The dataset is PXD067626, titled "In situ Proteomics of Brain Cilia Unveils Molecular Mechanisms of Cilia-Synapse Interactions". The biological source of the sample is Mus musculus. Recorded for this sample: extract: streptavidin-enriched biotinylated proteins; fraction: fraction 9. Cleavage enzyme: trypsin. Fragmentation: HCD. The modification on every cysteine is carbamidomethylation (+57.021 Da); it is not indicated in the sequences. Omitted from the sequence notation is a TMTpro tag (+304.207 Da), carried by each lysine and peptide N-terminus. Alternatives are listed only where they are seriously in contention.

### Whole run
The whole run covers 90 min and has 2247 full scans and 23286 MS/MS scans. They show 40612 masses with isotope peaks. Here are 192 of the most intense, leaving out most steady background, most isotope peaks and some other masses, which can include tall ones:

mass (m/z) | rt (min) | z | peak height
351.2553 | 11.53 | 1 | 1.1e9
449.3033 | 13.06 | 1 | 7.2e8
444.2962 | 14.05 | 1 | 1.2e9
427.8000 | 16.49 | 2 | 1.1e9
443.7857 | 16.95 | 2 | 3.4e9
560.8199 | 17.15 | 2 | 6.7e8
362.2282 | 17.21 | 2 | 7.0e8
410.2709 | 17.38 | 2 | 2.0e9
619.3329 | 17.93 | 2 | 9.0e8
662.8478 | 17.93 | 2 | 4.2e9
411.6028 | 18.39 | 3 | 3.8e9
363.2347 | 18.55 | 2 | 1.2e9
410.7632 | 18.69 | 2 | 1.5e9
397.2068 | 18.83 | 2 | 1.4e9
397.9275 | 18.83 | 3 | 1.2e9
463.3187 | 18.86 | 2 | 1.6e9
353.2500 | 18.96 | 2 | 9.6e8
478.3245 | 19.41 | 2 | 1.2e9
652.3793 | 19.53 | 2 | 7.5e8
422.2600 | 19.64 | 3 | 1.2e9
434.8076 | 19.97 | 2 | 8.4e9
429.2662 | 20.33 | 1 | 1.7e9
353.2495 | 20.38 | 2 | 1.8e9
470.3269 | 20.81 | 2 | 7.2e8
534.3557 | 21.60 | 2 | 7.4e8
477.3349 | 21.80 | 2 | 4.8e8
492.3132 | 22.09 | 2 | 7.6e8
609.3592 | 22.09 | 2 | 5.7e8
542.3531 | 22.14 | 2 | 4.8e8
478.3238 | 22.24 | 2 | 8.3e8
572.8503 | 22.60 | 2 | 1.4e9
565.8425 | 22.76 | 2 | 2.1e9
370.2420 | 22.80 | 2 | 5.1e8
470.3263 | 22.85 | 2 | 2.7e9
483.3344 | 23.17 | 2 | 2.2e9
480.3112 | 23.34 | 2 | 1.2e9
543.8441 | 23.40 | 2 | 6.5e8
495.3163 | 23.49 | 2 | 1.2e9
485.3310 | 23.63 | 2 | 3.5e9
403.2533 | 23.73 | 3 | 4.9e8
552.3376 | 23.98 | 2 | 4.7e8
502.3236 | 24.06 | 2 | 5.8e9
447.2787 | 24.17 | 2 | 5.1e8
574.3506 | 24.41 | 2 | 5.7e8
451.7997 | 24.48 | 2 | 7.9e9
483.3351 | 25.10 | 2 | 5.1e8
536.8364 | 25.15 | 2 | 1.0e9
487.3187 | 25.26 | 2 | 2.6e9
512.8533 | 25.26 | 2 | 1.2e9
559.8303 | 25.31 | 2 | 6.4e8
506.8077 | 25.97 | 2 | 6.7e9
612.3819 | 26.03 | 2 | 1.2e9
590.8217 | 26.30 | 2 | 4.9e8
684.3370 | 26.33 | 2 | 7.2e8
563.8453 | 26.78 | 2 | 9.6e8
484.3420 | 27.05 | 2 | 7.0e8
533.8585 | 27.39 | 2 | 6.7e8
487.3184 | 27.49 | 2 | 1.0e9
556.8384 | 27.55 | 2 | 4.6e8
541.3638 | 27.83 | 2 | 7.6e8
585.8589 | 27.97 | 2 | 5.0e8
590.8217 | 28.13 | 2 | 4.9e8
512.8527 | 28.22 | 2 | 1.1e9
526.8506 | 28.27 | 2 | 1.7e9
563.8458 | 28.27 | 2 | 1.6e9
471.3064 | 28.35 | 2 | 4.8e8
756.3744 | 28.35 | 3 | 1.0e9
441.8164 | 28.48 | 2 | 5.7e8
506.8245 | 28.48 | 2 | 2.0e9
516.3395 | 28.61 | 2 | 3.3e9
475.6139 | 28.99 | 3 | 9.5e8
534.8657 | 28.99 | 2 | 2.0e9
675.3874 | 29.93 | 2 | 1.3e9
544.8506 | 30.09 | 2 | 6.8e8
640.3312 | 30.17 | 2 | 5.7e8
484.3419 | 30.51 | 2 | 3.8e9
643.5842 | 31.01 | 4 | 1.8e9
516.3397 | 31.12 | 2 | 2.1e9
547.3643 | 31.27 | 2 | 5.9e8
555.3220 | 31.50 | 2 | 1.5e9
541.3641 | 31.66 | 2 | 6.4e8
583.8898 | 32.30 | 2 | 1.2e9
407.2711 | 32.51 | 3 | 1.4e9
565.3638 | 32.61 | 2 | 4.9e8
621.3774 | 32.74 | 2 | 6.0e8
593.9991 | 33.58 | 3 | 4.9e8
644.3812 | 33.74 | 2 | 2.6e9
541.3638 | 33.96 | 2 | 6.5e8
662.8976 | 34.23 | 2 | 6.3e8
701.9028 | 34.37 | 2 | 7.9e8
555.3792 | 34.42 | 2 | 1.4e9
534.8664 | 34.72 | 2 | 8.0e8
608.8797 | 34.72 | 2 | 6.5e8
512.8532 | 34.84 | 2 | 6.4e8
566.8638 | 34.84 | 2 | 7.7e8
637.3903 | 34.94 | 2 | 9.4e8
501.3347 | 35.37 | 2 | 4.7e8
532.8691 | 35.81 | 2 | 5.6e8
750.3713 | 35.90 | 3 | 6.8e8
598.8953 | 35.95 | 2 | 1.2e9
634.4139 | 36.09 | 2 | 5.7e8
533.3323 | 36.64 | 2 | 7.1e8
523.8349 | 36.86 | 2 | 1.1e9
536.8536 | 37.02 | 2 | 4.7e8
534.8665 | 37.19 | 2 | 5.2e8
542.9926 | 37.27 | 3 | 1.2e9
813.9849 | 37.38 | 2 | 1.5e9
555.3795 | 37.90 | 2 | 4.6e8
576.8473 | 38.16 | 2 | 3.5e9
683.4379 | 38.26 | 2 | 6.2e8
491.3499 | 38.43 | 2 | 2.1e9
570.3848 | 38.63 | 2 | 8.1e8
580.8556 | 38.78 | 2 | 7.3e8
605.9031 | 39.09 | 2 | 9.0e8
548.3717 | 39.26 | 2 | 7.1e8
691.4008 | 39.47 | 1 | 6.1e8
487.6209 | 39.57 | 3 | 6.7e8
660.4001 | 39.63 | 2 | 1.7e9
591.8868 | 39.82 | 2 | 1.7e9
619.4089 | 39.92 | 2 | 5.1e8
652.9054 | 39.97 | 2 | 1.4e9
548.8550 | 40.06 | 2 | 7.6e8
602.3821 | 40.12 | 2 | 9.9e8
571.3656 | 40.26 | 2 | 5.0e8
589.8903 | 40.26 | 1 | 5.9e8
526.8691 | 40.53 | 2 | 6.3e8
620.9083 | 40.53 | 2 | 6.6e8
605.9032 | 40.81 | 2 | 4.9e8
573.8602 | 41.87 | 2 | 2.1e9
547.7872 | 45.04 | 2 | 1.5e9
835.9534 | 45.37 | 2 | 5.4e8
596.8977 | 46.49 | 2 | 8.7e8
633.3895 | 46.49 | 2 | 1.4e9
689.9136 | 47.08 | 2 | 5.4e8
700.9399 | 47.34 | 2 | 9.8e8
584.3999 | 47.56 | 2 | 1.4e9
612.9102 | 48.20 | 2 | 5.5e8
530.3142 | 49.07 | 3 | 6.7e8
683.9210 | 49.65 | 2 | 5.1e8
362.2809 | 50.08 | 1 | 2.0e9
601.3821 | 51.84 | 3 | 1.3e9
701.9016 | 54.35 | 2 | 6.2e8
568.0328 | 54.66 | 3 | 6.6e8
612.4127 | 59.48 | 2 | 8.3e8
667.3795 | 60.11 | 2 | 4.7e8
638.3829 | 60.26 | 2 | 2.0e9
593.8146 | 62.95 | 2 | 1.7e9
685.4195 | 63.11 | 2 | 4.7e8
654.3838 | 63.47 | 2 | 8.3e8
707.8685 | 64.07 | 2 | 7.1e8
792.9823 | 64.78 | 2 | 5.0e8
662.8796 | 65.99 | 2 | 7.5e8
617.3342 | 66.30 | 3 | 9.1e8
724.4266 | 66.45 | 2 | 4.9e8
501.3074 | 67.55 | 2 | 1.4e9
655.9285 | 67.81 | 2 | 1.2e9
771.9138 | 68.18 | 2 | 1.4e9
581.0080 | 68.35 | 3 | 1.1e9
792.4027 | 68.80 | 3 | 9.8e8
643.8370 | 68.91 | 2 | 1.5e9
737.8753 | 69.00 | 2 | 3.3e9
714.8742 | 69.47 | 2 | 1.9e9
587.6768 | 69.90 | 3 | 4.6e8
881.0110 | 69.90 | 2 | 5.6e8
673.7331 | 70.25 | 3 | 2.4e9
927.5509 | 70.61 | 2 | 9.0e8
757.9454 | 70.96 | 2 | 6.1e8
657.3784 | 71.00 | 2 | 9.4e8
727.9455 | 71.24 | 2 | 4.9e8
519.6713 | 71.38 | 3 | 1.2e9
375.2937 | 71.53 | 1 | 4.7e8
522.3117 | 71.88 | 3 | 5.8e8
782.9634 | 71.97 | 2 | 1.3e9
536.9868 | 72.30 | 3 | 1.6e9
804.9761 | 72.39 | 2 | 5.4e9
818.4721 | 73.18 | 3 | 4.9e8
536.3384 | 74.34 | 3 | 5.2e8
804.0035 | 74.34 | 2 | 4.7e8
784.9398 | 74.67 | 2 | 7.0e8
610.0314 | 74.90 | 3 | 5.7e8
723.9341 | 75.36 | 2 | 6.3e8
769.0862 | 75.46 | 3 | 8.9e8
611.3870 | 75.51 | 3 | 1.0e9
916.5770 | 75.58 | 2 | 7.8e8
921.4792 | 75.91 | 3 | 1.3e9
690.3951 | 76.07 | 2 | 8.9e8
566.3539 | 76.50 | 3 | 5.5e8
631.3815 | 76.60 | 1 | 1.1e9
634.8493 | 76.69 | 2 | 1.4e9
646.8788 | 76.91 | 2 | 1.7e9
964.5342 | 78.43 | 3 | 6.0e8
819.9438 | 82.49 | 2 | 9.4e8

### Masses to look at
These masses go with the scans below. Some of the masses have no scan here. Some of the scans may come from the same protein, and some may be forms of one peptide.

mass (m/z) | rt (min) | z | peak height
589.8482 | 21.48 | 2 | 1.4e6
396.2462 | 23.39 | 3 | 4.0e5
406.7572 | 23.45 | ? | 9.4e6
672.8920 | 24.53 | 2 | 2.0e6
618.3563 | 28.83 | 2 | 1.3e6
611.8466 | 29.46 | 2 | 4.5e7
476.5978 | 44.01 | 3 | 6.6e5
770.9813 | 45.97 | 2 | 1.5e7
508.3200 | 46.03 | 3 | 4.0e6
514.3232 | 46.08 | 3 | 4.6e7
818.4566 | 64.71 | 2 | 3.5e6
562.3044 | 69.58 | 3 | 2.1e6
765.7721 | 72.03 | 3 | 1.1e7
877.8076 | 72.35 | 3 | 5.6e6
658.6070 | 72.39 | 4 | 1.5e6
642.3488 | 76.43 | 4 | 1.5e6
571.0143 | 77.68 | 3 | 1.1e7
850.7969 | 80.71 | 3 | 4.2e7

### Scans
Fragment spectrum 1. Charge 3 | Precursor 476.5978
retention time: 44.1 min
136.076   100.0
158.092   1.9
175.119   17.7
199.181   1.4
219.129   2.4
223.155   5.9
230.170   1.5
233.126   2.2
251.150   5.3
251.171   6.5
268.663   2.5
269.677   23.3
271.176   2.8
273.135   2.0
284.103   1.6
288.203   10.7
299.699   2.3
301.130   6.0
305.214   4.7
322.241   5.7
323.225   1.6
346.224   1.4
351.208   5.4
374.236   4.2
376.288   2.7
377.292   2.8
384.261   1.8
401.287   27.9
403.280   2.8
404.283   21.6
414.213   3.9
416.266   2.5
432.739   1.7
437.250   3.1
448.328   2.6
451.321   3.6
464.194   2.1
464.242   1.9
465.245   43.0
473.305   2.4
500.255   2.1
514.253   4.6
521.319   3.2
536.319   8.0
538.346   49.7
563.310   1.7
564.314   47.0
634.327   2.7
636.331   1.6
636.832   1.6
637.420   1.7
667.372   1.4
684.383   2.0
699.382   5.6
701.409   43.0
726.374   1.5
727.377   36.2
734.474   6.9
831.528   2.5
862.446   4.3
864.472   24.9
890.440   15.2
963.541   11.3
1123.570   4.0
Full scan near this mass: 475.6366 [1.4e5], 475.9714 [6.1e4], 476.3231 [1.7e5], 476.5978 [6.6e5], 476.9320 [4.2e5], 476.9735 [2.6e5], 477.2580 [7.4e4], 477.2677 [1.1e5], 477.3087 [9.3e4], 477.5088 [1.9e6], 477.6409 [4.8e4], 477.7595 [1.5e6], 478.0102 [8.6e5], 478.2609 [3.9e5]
Interpreted peaks: {"y1 +R": 175.119, "y2 +L": 288.203, "y3 +I": 401.287, "y4 +H": 538.346, "y4++": 269.677, "y5 +Y": 701.409, "y5++": 351.208, "y6 +Y": 864.472, "y6++": 432.739, "y7 +V": 963.541, "b1 +C": 465.245, "b2 +V": 564.314, "b3 +Y": 727.377, "b4 +Y": 890.440, "b5++ +H": 514.253, "y1-NH3": 158.092, "y2-NH3": 271.176, "y3-NH3": 384.261, "y4-NH3": 521.319, "y5-NH3": 684.383, "a1": 437.250, "a2": 536.319, "a3": 699.382, "a4": 862.446, "int. HI-CO": 223.155, "int. HI": 251.150, "int. YH-CO": 273.135, "int. YH": 301.130, "int. YHI": 414.213, "int. YYH": 464.194, "Imm-Y": 136.076, "whole tag": 305.214}
Candidates, best first:
  CVYYHILR (confidence 99%)
Protein: Evolutionarily conserved signaling intermediate in Toll pathway, mitochondrial (Ecsit, Q9QZH6)

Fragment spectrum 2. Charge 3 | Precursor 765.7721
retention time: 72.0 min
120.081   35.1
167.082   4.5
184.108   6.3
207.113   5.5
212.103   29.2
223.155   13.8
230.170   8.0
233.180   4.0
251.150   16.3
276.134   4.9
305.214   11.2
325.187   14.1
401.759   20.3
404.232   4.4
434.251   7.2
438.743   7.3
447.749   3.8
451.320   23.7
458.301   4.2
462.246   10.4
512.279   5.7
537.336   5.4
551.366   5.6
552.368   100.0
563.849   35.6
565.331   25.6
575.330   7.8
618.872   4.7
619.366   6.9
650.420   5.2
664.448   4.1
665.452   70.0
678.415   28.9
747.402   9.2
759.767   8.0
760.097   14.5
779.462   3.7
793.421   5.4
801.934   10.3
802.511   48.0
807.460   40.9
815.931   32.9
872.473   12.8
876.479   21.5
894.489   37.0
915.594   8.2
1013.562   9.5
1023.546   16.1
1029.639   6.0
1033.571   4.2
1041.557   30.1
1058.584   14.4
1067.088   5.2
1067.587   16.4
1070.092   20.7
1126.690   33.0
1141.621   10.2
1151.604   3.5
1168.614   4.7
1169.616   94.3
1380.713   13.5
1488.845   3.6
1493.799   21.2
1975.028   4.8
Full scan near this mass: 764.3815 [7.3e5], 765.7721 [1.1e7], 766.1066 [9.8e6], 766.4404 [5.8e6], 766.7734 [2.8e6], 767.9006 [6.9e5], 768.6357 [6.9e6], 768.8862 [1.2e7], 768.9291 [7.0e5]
Interpreted peaks: {"y1 +K": 451.320, "y2 +T": 552.368, "y3 +I": 665.452, "y4 +H": 802.511, "y4++": 401.759, "y5 +L": 915.594, "y5++": 458.301, "y6 +N": 1029.639, "y7 +P": 1126.690, "y7++": 563.849, "y10 +SFQ": 1488.845, "b2 +PY": 565.331, "b3 +L": 678.415, "b4 +E": 807.460, "b5 +S": 894.489, "b6 +F": 1041.557, "b7 +Q": 1169.616, "b9 +PN": 1380.713, "b10 +L": 1493.799, "b11++ +H": 815.931, "b12++ +I": 872.473, "y8-H2O++": 618.872, "y8-NH3++": 619.366, "b5-H2O": 876.479, "b6-H2O": 1023.546, "b7-H2O": 1151.604, "a2": 537.336, "a3": 650.420, "a4": 779.462, "a6": 1013.562, "a7": 1141.621, "prec-H2O+++": 759.767, "prec-NH3+++": 760.097, "int. PN-CO": 184.108, "int. PN": 212.103, "int. LH-CO": 223.155, "int. LH": 251.150, "int. FQ": 276.134, "int. PNL": 325.187, "int. PNLH": 462.246, "int. PNLHI": 575.330, "Imm-F": 120.081, "whole tag": 305.214}
Candidates, best first:
  PYLESFQPNLHITK (confidence 99%)
Protein: Reticulon-4 (Rtn4, Q99P72)

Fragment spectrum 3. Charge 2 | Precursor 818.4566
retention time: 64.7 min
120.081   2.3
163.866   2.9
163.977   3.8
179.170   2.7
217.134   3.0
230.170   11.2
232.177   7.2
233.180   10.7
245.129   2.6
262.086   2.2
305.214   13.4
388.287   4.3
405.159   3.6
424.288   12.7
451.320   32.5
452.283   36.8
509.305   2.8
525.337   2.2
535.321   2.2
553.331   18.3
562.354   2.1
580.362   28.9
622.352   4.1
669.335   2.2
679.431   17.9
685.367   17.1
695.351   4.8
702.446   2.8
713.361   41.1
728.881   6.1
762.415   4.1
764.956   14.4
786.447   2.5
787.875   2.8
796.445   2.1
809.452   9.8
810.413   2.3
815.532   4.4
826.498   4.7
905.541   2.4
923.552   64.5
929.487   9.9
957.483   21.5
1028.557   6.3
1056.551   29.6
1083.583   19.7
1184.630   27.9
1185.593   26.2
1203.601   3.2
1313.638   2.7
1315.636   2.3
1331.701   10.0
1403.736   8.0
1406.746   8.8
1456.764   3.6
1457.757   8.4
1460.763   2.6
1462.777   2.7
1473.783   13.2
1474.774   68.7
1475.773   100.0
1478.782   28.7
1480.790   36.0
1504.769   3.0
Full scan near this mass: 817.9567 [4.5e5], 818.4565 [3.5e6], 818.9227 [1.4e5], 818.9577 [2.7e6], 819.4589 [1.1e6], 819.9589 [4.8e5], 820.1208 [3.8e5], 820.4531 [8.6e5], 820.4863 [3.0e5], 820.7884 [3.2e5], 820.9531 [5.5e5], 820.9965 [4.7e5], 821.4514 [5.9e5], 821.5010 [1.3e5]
Interpreted peaks: {"y1 +K": 451.320, "y2 +E": 580.362, "y3 +V": 679.431, "y4 +F": 826.498, "y5 +P": 923.552, "y6 +C": 1083.583, "y7 +T": 1184.630, "b1 +F": 452.283, "b2 +T": 553.331, "b3 +C": 713.361, "b4 +P": 810.413, "b5 +F": 957.483, "b6 +V": 1056.551, "b7 +E": 1185.593, "y2-H2O": 562.354, "y5-H2O": 905.541, "b2-H2O": 535.321, "b3-H2O": 695.351, "a1": 424.288, "a2": 525.337, "a3": 685.367, "a5": 929.487, "a6": 1028.557, "prec-H2O++": 809.452, "int. PF-CO": 217.134, "int. PF": 245.129, "int. TC": 262.086, "int. CPF": 405.159, "Imm-F": 120.081, "whole tag": 305.214}
Candidates, best first:
  FTCPFVEK (confidence 99%)
Protein: Membrane-associated phosphatidylinositol transfer protein 2 (Pitpnm2, Q6ZPQ6)

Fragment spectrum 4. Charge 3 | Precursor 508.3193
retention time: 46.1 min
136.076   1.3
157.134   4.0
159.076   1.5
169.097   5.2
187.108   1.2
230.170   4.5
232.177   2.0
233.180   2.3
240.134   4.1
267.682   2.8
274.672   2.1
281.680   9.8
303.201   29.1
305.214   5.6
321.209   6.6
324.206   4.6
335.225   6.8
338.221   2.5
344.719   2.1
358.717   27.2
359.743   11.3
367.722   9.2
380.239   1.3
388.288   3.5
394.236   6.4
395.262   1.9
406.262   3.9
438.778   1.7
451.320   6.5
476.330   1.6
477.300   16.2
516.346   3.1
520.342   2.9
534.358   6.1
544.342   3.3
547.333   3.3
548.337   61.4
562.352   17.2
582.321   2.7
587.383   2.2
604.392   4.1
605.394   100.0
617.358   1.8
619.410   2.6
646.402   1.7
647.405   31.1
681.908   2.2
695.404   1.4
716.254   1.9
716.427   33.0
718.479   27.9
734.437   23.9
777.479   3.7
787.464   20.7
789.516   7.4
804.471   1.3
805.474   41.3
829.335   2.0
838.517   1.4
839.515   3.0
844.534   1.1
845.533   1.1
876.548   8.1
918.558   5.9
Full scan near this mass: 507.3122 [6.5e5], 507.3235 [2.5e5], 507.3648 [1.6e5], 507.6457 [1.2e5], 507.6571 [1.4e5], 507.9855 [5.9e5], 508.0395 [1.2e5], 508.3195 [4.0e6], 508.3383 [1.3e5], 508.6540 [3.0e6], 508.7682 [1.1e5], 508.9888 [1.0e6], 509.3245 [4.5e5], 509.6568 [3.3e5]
Interpreted peaks: {"y1 +K": 451.320, "y2 +T[-18.0106]": 534.358, "y2++": 267.682, "y3 +A": 605.394, "y3++": 303.201, "y4 +I": 718.479, "y4++": 359.743, "y5 +A": 789.516, "y5++": 395.262, "y6 +S": 876.548, "y6++": 438.778, "b1 +T": 406.262, "b2 +A": 477.300, "b3 +A": 548.337, "b4 +V": 647.405, "b5 +S": 734.437, "b6 +A": 805.474, "b7 +I": 918.558, "y2-H2O": 516.346, "y3-H2O": 587.383, "b5-H2O": 716.427, "b6-H2O": 787.464, "a3": 520.342, "a4": 619.410, "a6": 777.479, "int. SA": 159.076, "int. VS-H2O": 169.097, "int. VS": 187.108, "whole tag": 305.214}
Candidates, best first:
  TAAVSAIAT[-18.0106]K (confidence 90%)
Protein: Ketimine reductase mu-crystallin (Crym, O54983)

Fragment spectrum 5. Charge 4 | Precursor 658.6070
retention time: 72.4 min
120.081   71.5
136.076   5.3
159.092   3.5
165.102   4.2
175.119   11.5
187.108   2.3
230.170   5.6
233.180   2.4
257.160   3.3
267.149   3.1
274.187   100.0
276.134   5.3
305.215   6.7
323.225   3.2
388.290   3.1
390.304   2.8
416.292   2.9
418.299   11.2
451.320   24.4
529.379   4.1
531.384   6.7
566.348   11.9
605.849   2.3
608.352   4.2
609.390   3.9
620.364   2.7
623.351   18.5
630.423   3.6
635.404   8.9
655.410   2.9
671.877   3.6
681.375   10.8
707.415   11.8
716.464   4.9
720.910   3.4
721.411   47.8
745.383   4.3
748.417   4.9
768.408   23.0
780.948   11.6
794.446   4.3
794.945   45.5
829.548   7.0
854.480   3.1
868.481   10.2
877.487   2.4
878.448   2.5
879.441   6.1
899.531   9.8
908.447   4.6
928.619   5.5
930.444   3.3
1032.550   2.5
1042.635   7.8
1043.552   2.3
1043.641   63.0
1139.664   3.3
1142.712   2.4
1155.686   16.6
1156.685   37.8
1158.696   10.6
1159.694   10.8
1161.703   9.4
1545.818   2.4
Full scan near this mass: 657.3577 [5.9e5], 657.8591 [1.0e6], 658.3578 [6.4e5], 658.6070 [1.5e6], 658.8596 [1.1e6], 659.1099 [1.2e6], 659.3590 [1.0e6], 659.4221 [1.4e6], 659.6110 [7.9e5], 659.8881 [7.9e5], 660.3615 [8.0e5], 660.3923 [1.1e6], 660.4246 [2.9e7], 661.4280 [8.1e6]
Interpreted peaks: {"y1 +K": 451.320, "y2 +D": 566.348, "y3 +D": 681.375, "y4 +S": 768.408, "b3 +VSE": 620.364, "b9++": 623.351, "b10++ +P": 671.877, "b11++ +V": 721.411, "b12++ +F": 794.945, "b13++ +F": 868.481, "y5-H2O": 878.448, "y5-NH3": 879.441, "Imm-F": 120.081, "whole tag": 305.215}
Candidates, best first:
  VSEGPRPFAPVFFQSDDK (confidence 99%)
Protein: Microtubule-associated protein 2 (Map2, P20357)

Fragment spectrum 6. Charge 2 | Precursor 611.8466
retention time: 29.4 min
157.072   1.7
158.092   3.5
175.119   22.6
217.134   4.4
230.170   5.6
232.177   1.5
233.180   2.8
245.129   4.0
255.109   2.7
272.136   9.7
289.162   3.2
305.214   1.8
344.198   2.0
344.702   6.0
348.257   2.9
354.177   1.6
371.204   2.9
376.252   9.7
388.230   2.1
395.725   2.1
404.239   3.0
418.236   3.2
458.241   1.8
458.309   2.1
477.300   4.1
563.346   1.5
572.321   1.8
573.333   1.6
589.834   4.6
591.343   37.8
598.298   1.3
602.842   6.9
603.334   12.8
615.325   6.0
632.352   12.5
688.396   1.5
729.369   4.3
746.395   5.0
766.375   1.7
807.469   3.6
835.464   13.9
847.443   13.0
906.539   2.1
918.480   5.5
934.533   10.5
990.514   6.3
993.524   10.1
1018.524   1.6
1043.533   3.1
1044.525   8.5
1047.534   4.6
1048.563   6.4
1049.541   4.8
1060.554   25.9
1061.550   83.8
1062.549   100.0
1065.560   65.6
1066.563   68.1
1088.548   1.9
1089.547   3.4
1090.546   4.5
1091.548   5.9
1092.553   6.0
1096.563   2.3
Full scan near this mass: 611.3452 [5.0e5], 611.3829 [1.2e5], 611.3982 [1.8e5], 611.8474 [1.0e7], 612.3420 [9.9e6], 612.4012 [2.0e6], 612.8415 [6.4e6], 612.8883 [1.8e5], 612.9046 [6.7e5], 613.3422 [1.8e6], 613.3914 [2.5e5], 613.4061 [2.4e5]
Interpreted peaks: {"y1 +R": 175.119, "y2 +N": 289.162, "y3 +V": 388.230, "y5 +PF": 632.352, "y6 +N": 746.395, "y7 +T": 847.443, "b1 +A": 376.252, "b2 +T": 477.300, "b3 +N": 591.343, "b4 +P": 688.396, "b5 +F": 835.464, "b6 +V": 934.533, "y1-NH3": 158.092, "y2-NH3": 272.136, "y3-NH3": 371.204, "y5-NH3": 615.325, "y6-NH3": 729.369, "b3-H2O": 573.333, "a1": 348.257, "a3": 563.346, "a5": 807.469, "a6": 906.539, "prec-H2O++": 602.842, "prec-NH3++": 603.334, "int. PFV": 344.198, "int. NPFV": 458.241, "whole tag": 305.214}
Candidates, best first:
  ATNPFVNR (confidence 99%)
Protein: Reticulon-4 (Rtn4, Q99P72)

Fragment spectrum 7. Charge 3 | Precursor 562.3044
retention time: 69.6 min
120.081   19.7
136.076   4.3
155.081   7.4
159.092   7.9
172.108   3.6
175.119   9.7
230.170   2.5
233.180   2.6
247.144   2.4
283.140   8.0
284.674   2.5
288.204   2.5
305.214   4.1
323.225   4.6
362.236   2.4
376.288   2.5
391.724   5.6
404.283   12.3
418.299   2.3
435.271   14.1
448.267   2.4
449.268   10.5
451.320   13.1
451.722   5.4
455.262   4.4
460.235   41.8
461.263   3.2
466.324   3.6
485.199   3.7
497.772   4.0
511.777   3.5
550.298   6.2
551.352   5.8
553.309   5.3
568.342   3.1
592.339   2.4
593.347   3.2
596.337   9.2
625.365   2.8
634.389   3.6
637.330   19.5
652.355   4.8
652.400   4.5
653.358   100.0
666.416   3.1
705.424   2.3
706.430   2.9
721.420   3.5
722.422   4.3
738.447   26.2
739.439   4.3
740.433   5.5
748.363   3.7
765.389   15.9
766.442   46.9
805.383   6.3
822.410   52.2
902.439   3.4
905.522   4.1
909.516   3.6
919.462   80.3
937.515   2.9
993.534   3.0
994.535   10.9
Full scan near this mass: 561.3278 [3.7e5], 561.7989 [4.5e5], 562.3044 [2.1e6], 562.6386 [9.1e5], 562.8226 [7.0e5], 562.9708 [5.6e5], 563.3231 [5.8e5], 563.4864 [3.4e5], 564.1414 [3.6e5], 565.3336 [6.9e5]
Interpreted peaks: {"y1 +R": 175.119, "y2 +L": 288.204, "y3 +F": 435.271, "y4 +D": 550.298, "y5 +S": 637.330, "y6 +Q": 765.389, "y7 +G": 822.410, "y8 +P": 919.462, "y8++": 460.235, "b1 +G": 362.236, "b2 +S": 449.268, "b3 +F": 596.337, "b4 +G": 653.358, "b5 +L": 766.442, "y6-NH3": 748.363, "y7-NH3": 805.383, "y8-NH3": 902.439, "y8-NH3++": 451.722, "a3": 568.342, "a4": 625.365, "a5": 738.447, "int. PG": 155.081, "int. PGQ": 283.140, "int. PGQSD": 485.199, "Imm-F": 120.081, "whole tag": 305.214}
Candidates, best first:
  GSFGLPGQSDFLR (confidence 99%)
Protein: Membrane-associated phosphatidylinositol transfer protein 2 (Pitpnm2, Q6ZPQ6)

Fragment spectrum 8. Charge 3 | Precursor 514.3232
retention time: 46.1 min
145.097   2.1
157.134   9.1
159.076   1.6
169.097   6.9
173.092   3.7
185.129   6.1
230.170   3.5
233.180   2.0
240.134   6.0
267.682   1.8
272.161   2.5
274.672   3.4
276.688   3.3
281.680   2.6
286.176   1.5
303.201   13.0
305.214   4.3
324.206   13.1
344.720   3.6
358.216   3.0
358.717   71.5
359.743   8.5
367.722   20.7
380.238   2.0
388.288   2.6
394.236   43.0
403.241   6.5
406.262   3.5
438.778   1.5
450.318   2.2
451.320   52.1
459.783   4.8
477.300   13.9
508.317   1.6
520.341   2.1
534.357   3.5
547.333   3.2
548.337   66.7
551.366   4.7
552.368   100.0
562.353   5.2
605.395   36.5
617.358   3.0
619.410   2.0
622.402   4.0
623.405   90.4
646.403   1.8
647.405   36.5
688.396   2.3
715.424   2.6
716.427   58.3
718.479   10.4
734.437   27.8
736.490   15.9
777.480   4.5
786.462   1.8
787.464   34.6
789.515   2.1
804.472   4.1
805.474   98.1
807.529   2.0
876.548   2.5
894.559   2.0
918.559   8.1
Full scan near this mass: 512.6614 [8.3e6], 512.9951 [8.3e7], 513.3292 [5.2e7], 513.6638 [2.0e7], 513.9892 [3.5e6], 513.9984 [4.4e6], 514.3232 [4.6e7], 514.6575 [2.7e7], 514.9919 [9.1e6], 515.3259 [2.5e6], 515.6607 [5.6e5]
Against scan 4, this peptide measures about 18.01 Da heavier. The peaks in common include scan 4's b1, b2, b3, b4, b5, b6, b7 and y1. Moved by the same mass, divided by the ion's charge: that scan's y2 to 552.368, y2++ to 276.688, y3 to 623.405, y4 to 736.490, y5 to 807.529.
Interpreted peaks: {"y1 +K": 451.320, "y2 +T": 552.368, "y2++": 276.688, "y3 +A": 623.405, "y4 +I": 736.490, "y5 +A": 807.529, "y6 +S": 894.559, "b1 +T": 406.262, "b2 +A": 477.300, "b3 +A": 548.337, "b4 +V": 647.405, "b5 +S": 734.437, "b6 +A": 805.474, "b7 +I": 918.559, "y2-H2O": 534.357, "y2-H2O++": 267.682, "y3-H2O": 605.395, "y3-H2O++": 303.201, "y4-H2O": 718.479, "y4-H2O++": 359.743, "y5-H2O": 789.515, "y6-H2O": 876.548, "y6-H2O++": 438.778, "b5-H2O": 716.427, "b6-H2O": 787.464, "a3": 520.341, "a4": 619.410, "a6": 777.480, "prec-H2O+++": 508.317, "int. AT-CO": 145.097, "int. AI-CO": 157.134, "int. SA": 159.076, "int. AT": 173.092, "int. AI": 185.129, "int. SAI": 272.161, "int. IAT": 286.176, "whole tag": 305.214}
Candidates, best first:
  TAAVSAIATK (confidence 99%)
Protein: Ketimine reductase mu-crystallin (Crym, O54983)

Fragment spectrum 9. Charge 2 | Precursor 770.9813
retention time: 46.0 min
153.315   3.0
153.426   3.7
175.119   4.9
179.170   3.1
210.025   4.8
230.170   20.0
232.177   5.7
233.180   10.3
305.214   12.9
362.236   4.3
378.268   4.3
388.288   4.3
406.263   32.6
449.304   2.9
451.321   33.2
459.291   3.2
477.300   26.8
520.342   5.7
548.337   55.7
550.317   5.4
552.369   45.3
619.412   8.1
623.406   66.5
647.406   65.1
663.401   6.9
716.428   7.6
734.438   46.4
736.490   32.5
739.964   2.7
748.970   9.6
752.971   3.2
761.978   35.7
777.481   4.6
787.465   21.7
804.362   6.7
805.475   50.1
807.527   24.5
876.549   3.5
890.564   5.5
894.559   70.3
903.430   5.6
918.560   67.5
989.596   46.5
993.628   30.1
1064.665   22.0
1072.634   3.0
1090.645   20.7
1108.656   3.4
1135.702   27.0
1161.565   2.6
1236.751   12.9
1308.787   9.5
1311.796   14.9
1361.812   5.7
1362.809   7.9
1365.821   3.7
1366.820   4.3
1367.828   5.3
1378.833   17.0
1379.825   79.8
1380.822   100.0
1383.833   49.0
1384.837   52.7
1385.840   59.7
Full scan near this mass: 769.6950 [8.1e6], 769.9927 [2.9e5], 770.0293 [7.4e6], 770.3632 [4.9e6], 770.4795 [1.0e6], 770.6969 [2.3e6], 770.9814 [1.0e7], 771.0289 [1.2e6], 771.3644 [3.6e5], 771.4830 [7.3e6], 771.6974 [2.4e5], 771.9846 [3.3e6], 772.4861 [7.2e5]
Same neutral mass as scan 8, at another charge and at about the same time. Shared peaks include scan 8's b6, b7, y1, y2, y3, y4, y5 and y6.
Interpreted peaks: {"y1 +K": 451.321, "y2 +T": 552.369, "y3 +A": 623.406, "y4 +I": 736.490, "y5 +A": 807.527, "y6 +S": 894.559, "y7 +V": 993.628, "y8 +A": 1064.665, "y9 +A": 1135.702, "b1 +T": 406.263, "b2 +A": 477.300, "b3 +A": 548.337, "b4 +V": 647.406, "b5 +S": 734.438, "b6 +A": 805.475, "b7 +I": 918.560, "b8 +A": 989.596, "b9 +T": 1090.645, "y6-H2O": 876.549, "b2-H2O": 459.291, "b5-H2O": 716.428, "b6-H2O": 787.465, "b9-H2O": 1072.634, "a1": 378.268, "a2": 449.304, "a3": 520.342, "a4": 619.412, "a6": 777.481, "a7": 890.564, "prec-H2O++": 761.978, "whole tag": 305.214}
Candidates, best first:
  TAAVSAIATK (confidence 99%)
Protein: Ketimine reductase mu-crystallin (Crym, O54983)

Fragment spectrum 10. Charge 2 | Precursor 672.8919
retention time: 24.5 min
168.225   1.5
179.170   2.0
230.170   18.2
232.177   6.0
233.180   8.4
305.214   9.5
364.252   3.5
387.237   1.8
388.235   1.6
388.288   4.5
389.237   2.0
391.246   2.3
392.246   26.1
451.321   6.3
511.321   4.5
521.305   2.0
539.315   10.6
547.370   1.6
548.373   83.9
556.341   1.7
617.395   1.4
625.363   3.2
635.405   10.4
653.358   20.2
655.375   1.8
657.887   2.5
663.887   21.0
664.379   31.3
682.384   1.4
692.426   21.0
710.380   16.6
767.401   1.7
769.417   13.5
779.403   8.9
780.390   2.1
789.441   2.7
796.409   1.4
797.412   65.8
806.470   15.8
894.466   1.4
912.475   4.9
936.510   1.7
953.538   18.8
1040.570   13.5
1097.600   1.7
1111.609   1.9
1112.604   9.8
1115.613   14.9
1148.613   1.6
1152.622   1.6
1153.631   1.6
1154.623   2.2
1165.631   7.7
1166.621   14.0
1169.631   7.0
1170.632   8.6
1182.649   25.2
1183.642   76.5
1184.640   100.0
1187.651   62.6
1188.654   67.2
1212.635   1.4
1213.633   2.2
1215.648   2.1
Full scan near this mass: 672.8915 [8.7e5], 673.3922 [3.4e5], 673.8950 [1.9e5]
Interpreted peaks: {"y1 +K": 451.321, "y2 +P": 548.373, "y3 +S": 635.405, "y4 +G": 692.426, "y5 +N": 806.470, "y6 +F": 953.538, "b1 +S": 392.246, "b2 +F": 539.315, "b3 +N": 653.358, "b4 +G": 710.380, "b5 +S": 797.412, "b6 +P": 894.466, "y3-H2O": 617.395, "y5-NH3": 789.441, "y6-NH3": 936.510, "b2-H2O": 521.305, "b5-H2O": 779.403, "b5-NH3": 780.390, "a1": 364.252, "a2": 511.321, "a3": 625.363, "a4": 682.384, "a5": 769.417, "prec-H2O++": 663.887, "prec-NH3++": 664.379, "whole tag": 305.214}
Candidates, best first:
  SFNGSPK (confidence 99%)
Protein: Reticulon-4 (Rtn4, Q99P72)

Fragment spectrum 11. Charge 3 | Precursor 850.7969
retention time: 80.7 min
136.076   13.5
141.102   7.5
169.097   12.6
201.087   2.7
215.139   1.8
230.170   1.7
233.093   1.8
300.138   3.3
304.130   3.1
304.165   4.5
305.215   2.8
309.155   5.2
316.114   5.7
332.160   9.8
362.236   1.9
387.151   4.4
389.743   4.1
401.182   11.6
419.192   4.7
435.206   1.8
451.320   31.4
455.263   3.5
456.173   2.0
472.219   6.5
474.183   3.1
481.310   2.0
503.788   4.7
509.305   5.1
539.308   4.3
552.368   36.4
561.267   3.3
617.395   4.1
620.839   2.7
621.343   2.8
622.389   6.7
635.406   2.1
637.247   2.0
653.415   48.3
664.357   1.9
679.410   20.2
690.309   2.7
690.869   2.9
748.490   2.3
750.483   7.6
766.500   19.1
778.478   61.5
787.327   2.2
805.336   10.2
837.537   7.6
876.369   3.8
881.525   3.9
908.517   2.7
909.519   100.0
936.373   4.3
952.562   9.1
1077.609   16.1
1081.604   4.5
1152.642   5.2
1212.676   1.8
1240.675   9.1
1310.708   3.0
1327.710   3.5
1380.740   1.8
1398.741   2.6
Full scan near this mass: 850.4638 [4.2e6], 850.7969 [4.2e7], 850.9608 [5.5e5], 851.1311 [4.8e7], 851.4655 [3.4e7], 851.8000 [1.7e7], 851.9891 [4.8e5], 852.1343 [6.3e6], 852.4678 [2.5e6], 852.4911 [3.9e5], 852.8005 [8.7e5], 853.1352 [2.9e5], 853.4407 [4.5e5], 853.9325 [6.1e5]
Interpreted peaks: {"y1 +K": 451.320, "y2 +T": 552.368, "y3 +T": 653.415, "y4 +L": 766.500, "y5 +A": 837.537, "y6 +D": 952.562, "y7 +E": 1081.604, "y8 +A": 1152.642, "y10 +SA": 1310.708, "b1 +G": 362.236, "b2 +F": 509.305, "b3 +L": 622.389, "b4 +G": 679.410, "b5 +V": 778.478, "b6 +M": 909.519, "b8 +PA": 1077.609, "b9 +Y": 1240.675, "b10 +S": 1327.710, "b11 +A": 1398.741, "y3-H2O": 635.406, "y4-H2O": 748.490, "b11-H2O": 1380.740, "a2": 481.310, "a5": 750.483, "a6": 881.525, "a9": 1212.676, "int. PA-CO": 141.102, "int. PA": 169.097, "int. AE": 201.087, "int. LT": 215.139, "int. MPA": 300.138, "int. AED": 316.114, "int. PAY": 332.160, "int. AAED": 387.151, "int. PAYS": 419.192, "int. PAYSAA": 561.267, "Imm-Y": 136.076, "whole tag": 305.215}
Candidates, best first:
  GFLGVMPAYSAAEDALTTK (confidence 99%)
Protein: Ketimine reductase mu-crystallin (Crym, O54983)

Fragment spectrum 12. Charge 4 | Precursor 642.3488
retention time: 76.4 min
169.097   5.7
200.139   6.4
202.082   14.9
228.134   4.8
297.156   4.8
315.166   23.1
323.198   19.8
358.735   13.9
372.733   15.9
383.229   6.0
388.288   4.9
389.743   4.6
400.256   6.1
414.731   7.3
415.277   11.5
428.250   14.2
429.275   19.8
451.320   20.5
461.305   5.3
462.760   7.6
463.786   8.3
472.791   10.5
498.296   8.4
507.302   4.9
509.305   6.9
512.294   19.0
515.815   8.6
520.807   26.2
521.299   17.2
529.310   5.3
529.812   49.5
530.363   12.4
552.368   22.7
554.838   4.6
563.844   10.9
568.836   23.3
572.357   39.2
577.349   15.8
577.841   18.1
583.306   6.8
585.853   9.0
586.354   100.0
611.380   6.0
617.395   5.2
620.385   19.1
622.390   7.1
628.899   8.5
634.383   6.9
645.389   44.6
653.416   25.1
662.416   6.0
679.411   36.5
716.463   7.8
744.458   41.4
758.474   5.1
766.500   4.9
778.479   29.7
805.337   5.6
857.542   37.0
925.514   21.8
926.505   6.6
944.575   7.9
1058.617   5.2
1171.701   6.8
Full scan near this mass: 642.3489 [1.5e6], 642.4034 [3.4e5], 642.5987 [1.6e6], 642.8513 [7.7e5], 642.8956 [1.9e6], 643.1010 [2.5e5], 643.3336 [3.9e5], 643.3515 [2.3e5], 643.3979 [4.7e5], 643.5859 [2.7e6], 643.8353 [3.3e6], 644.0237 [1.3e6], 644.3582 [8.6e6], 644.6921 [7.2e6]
Relative to scan 11, this peptide measures about 16.00 Da heavier. Shared peaks include that scan's b2, b3, b4, b5, y1, y2, y3 and y4. Shifted by that mass: that scan's b6 to 925.514.
Interpreted peaks: {"y1 +K": 451.320, "y2 +T": 552.368, "y3 +T": 653.416, "y4 +L": 766.500, "b2 +GF": 509.305, "b3 +L": 622.390, "b4 +G": 679.411, "b5 +V": 778.479, "b6 +M[+15.9949]": 925.514}
Candidates, best first:
  GFLGVM[+15.9949]PAYSAAEDALTTK (confidence 99%)
Protein: Ketimine reductase mu-crystallin (Crym, O54983)

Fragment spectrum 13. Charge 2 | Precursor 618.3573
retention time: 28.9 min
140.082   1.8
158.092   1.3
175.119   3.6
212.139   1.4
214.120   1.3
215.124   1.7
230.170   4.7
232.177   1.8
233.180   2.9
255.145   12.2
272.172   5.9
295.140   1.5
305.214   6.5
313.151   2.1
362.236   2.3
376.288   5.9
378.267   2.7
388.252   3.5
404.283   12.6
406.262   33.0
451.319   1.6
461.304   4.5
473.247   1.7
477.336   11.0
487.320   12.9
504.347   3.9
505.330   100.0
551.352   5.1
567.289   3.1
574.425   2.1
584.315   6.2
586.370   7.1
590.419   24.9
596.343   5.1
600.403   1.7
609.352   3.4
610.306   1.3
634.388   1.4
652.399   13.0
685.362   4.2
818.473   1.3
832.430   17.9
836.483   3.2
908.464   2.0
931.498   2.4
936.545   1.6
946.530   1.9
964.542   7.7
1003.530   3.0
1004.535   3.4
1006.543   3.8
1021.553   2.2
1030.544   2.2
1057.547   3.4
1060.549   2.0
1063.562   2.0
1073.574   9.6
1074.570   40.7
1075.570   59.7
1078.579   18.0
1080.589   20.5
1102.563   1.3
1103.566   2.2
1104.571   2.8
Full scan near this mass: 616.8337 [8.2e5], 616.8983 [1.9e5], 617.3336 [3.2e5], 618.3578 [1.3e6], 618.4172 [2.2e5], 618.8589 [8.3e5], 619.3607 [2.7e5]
Interpreted peaks: {"y1 +R": 175.119, "y2 +P": 272.172, "y5 +PSQ": 584.315, "y6 +T": 685.362, "y7 +F": 832.430, "b1 +V": 404.283, "b2 +F": 551.352, "b3 +T": 652.399, "b5 +PS": 836.483, "b6 +Q": 964.542, "y1-NH3": 158.092, "y2-NH3": 255.145, "y5-NH3": 567.289, "b3-H2O": 634.388, "b5-H2O": 818.473, "b6-H2O": 946.530, "a1": 376.288, "a6": 936.545, "prec-H2O++": 609.352, "int. PSQ-H2O": 295.140, "int. PSQ": 313.151, "whole tag": 305.214}
Candidates, best first:
  VFTPSQPR (confidence 99%)
Protein: Membrane-associated phosphatidylinositol transfer protein 2 (Pitpnm2, Q6ZPQ6)

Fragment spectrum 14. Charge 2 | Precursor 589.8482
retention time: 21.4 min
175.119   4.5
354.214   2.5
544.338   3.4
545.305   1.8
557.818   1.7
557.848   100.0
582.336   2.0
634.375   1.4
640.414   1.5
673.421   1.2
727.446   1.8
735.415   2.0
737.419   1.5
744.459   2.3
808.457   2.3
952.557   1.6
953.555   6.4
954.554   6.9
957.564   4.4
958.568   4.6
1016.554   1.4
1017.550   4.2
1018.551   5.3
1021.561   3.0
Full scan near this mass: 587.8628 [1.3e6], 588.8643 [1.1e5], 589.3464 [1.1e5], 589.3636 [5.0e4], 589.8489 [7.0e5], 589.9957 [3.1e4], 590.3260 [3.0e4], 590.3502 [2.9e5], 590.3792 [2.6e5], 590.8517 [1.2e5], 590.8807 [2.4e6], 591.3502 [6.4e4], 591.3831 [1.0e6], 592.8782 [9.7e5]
Interpreted peaks: {"y1 +R": 175.119, "y6": 640.414, "y7 +S": 727.446, "b4": 737.419, "b5 +A": 808.457, "y3-NH3": 354.214, "b4-CH4SO": 673.421, "b5-CH4SO": 744.459, "prec-CH4SO++": 557.848}
Candidates, best first:
  M[+15.9949]SVVAPVR (confidence 90%)
Protein: Reticulon-4 (Rtn4, Q99P72)

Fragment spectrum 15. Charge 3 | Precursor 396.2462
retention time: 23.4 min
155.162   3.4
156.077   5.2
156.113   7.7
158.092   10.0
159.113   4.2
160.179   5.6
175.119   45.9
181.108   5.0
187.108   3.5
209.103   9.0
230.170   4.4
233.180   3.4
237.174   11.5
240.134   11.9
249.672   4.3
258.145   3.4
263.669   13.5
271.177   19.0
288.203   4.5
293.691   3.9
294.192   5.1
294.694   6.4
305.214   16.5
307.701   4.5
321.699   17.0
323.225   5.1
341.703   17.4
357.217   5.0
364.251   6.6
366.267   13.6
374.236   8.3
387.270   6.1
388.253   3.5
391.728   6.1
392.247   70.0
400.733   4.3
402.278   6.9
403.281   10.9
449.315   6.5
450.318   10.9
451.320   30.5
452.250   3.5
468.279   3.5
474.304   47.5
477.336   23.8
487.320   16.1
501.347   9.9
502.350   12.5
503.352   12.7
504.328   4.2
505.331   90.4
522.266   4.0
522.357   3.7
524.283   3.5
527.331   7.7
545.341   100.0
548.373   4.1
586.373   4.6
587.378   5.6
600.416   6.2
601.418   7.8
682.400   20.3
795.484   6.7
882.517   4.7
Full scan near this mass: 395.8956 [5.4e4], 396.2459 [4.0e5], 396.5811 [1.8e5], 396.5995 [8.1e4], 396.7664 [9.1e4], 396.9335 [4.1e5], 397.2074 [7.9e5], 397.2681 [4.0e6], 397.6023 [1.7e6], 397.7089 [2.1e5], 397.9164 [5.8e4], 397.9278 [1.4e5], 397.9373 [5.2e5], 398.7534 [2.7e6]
Interpreted peaks: {"y1 +R": 175.119, "y2 +L": 288.203, "y3 +V": 387.270, "y4 +S": 474.304, "y5 +A": 545.341, "y6 +H": 682.400, "y6++": 341.703, "y7 +L": 795.484, "b1 +S": 392.247, "b2 +L": 505.331, "b3++ +H": 321.699, "b4++ +A": 357.217, "b5++ +S": 400.733, "y1-NH3": 158.092, "y2-NH3": 271.177, "y5-H2O": 527.331, "b2-H2O": 487.320, "b5-H2O++": 391.728, "a1": 364.251, "a2": 477.336, "int. SV-CO": 159.113, "int. HA-CO": 181.108, "int. SV": 187.108, "int. HA": 209.103, "int. ASV-H2O": 240.134, "int. ASV": 258.145, "whole tag": 305.214}
Candidates, best first:
  SLHASVLR (confidence 99%)
Protein: Membrane-associated phosphatidylinositol transfer protein 2 (Pitpnm2, Q6ZPQ6)

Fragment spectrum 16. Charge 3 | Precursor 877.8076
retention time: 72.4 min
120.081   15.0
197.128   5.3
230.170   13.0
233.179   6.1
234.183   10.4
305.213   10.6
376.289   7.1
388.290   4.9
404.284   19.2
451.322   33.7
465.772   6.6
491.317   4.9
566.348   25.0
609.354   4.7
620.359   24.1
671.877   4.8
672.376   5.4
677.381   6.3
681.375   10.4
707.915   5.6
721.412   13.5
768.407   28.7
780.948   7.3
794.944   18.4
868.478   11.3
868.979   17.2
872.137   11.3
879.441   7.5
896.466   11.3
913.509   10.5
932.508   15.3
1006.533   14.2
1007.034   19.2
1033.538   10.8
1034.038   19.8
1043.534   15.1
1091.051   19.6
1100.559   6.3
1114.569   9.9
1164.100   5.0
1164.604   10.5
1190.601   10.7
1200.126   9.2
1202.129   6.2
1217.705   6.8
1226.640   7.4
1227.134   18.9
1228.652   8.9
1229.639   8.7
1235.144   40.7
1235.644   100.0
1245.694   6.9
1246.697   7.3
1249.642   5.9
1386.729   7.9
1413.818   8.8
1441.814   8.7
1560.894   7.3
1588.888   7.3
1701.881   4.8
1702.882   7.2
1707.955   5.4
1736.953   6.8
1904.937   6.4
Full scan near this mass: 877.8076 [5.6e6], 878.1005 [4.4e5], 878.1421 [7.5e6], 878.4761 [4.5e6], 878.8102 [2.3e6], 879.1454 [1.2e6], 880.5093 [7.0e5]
The same neutral mass as scan 5, in a different charge state and at about the same time. Shared peaks include scan 5's b10++, b11++, b12++, b13++, y1, y2, y3 and y4.
Interpreted peaks: {"y1 +K": 451.322, "y2 +D": 566.348, "y3 +D": 681.375, "y4 +S": 768.407, "y5 +Q": 896.466, "y6 +F": 1043.534, "y7 +F": 1190.601, "y9 +PV": 1386.729, "y12 +PFA": 1701.881, "y15++ +GPR": 1006.533, "y17++ +SE": 1114.569, "b1 +V": 404.284, "b2 +S": 491.317, "b3 +E": 620.359, "b4 +G": 677.381, "b6++ +PR": 465.772, "b9 +PFA": 1245.694, "b10++ +P": 671.877, "b11 +V": 1441.814, "b11++": 721.412, "b12 +F": 1588.888, "b12++": 794.944, "b13++ +F": 868.478, "b14++ +Q": 932.508, "b16++ +SD": 1033.538, "b17++ +D": 1091.051, "y5-NH3": 879.441, "b6-NH3": 913.509, "a1": 376.289, "a9": 1217.705, "a11": 1413.818, "a12": 1560.894, "prec-NH3+++": 872.137, "int. PV": 197.128, "Imm-F": 120.081, "whole tag": 305.213, "b10++ isotope": 672.376, "b13++ isotope": 868.979, "y15++ isotope": 1007.034, "b16++ isotope": 1034.038, "b9 isotope": 1246.697, "y12 isotope": 1702.882}
Candidates, best first:
  VSEGPRPFAPVFFQSDDK (confidence 99%)
Protein: Microtubule-associated protein 2 (Map2, P20357)

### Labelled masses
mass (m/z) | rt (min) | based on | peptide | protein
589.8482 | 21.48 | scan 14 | M[+15.9949]SVVAPVR | Rtn4
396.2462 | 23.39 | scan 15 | SLHASVLR | Pitpnm2
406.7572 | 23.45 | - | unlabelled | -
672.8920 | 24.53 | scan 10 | SFNGSPK | Rtn4
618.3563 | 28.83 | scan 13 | VFTPSQPR | Pitpnm2
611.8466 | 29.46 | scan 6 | ATNPFVNR | Rtn4
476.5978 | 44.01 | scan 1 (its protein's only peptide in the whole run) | CVYYHILR | Ecsit (rests on one peptide)
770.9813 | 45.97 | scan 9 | TAAVSAIATK | Crym
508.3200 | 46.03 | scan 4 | TAAVSAIAT[-18.0106]K | Crym
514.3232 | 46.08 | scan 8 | TAAVSAIATK | Crym
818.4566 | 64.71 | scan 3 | FTCPFVEK | Pitpnm2
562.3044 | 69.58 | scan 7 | GSFGLPGQSDFLR | Pitpnm2
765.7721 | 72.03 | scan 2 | PYLESFQPNLHITK | Rtn4
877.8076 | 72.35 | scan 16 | VSEGPRPFAPVFFQSDDK | Map2
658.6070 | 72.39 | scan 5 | VSEGPRPFAPVFFQSDDK | Map2
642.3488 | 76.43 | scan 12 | GFLGVM[+15.9949]PAYSAAEDALTTK | Crym
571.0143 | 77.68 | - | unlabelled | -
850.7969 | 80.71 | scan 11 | GFLGVMPAYSAAEDALTTK | Crym

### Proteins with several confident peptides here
- Scans 2, 6, 10 and 14: 4 peptides of Reticulon-4 (Rtn4, Q99P72). These scans cover residues 264-271, 287-293, 357-364 and 775-788 of its 1162 residues.
- Scans 3, 7, 13 and 15: 4 peptides of Membrane-associated phosphatidylinositol transfer protein 2 (Pitpnm2, Q6ZPQ6). These scans cover residues 99-106, 671-678, 965-972 and 1262-1274 of its 1335 residues.
- Scans 4, 8, 9, 11 and 12: 2 peptides of Ketimine reductase mu-crystallin (Crym, O54983). These scans cover residues 57-75 and 119-128 of its 313 residues.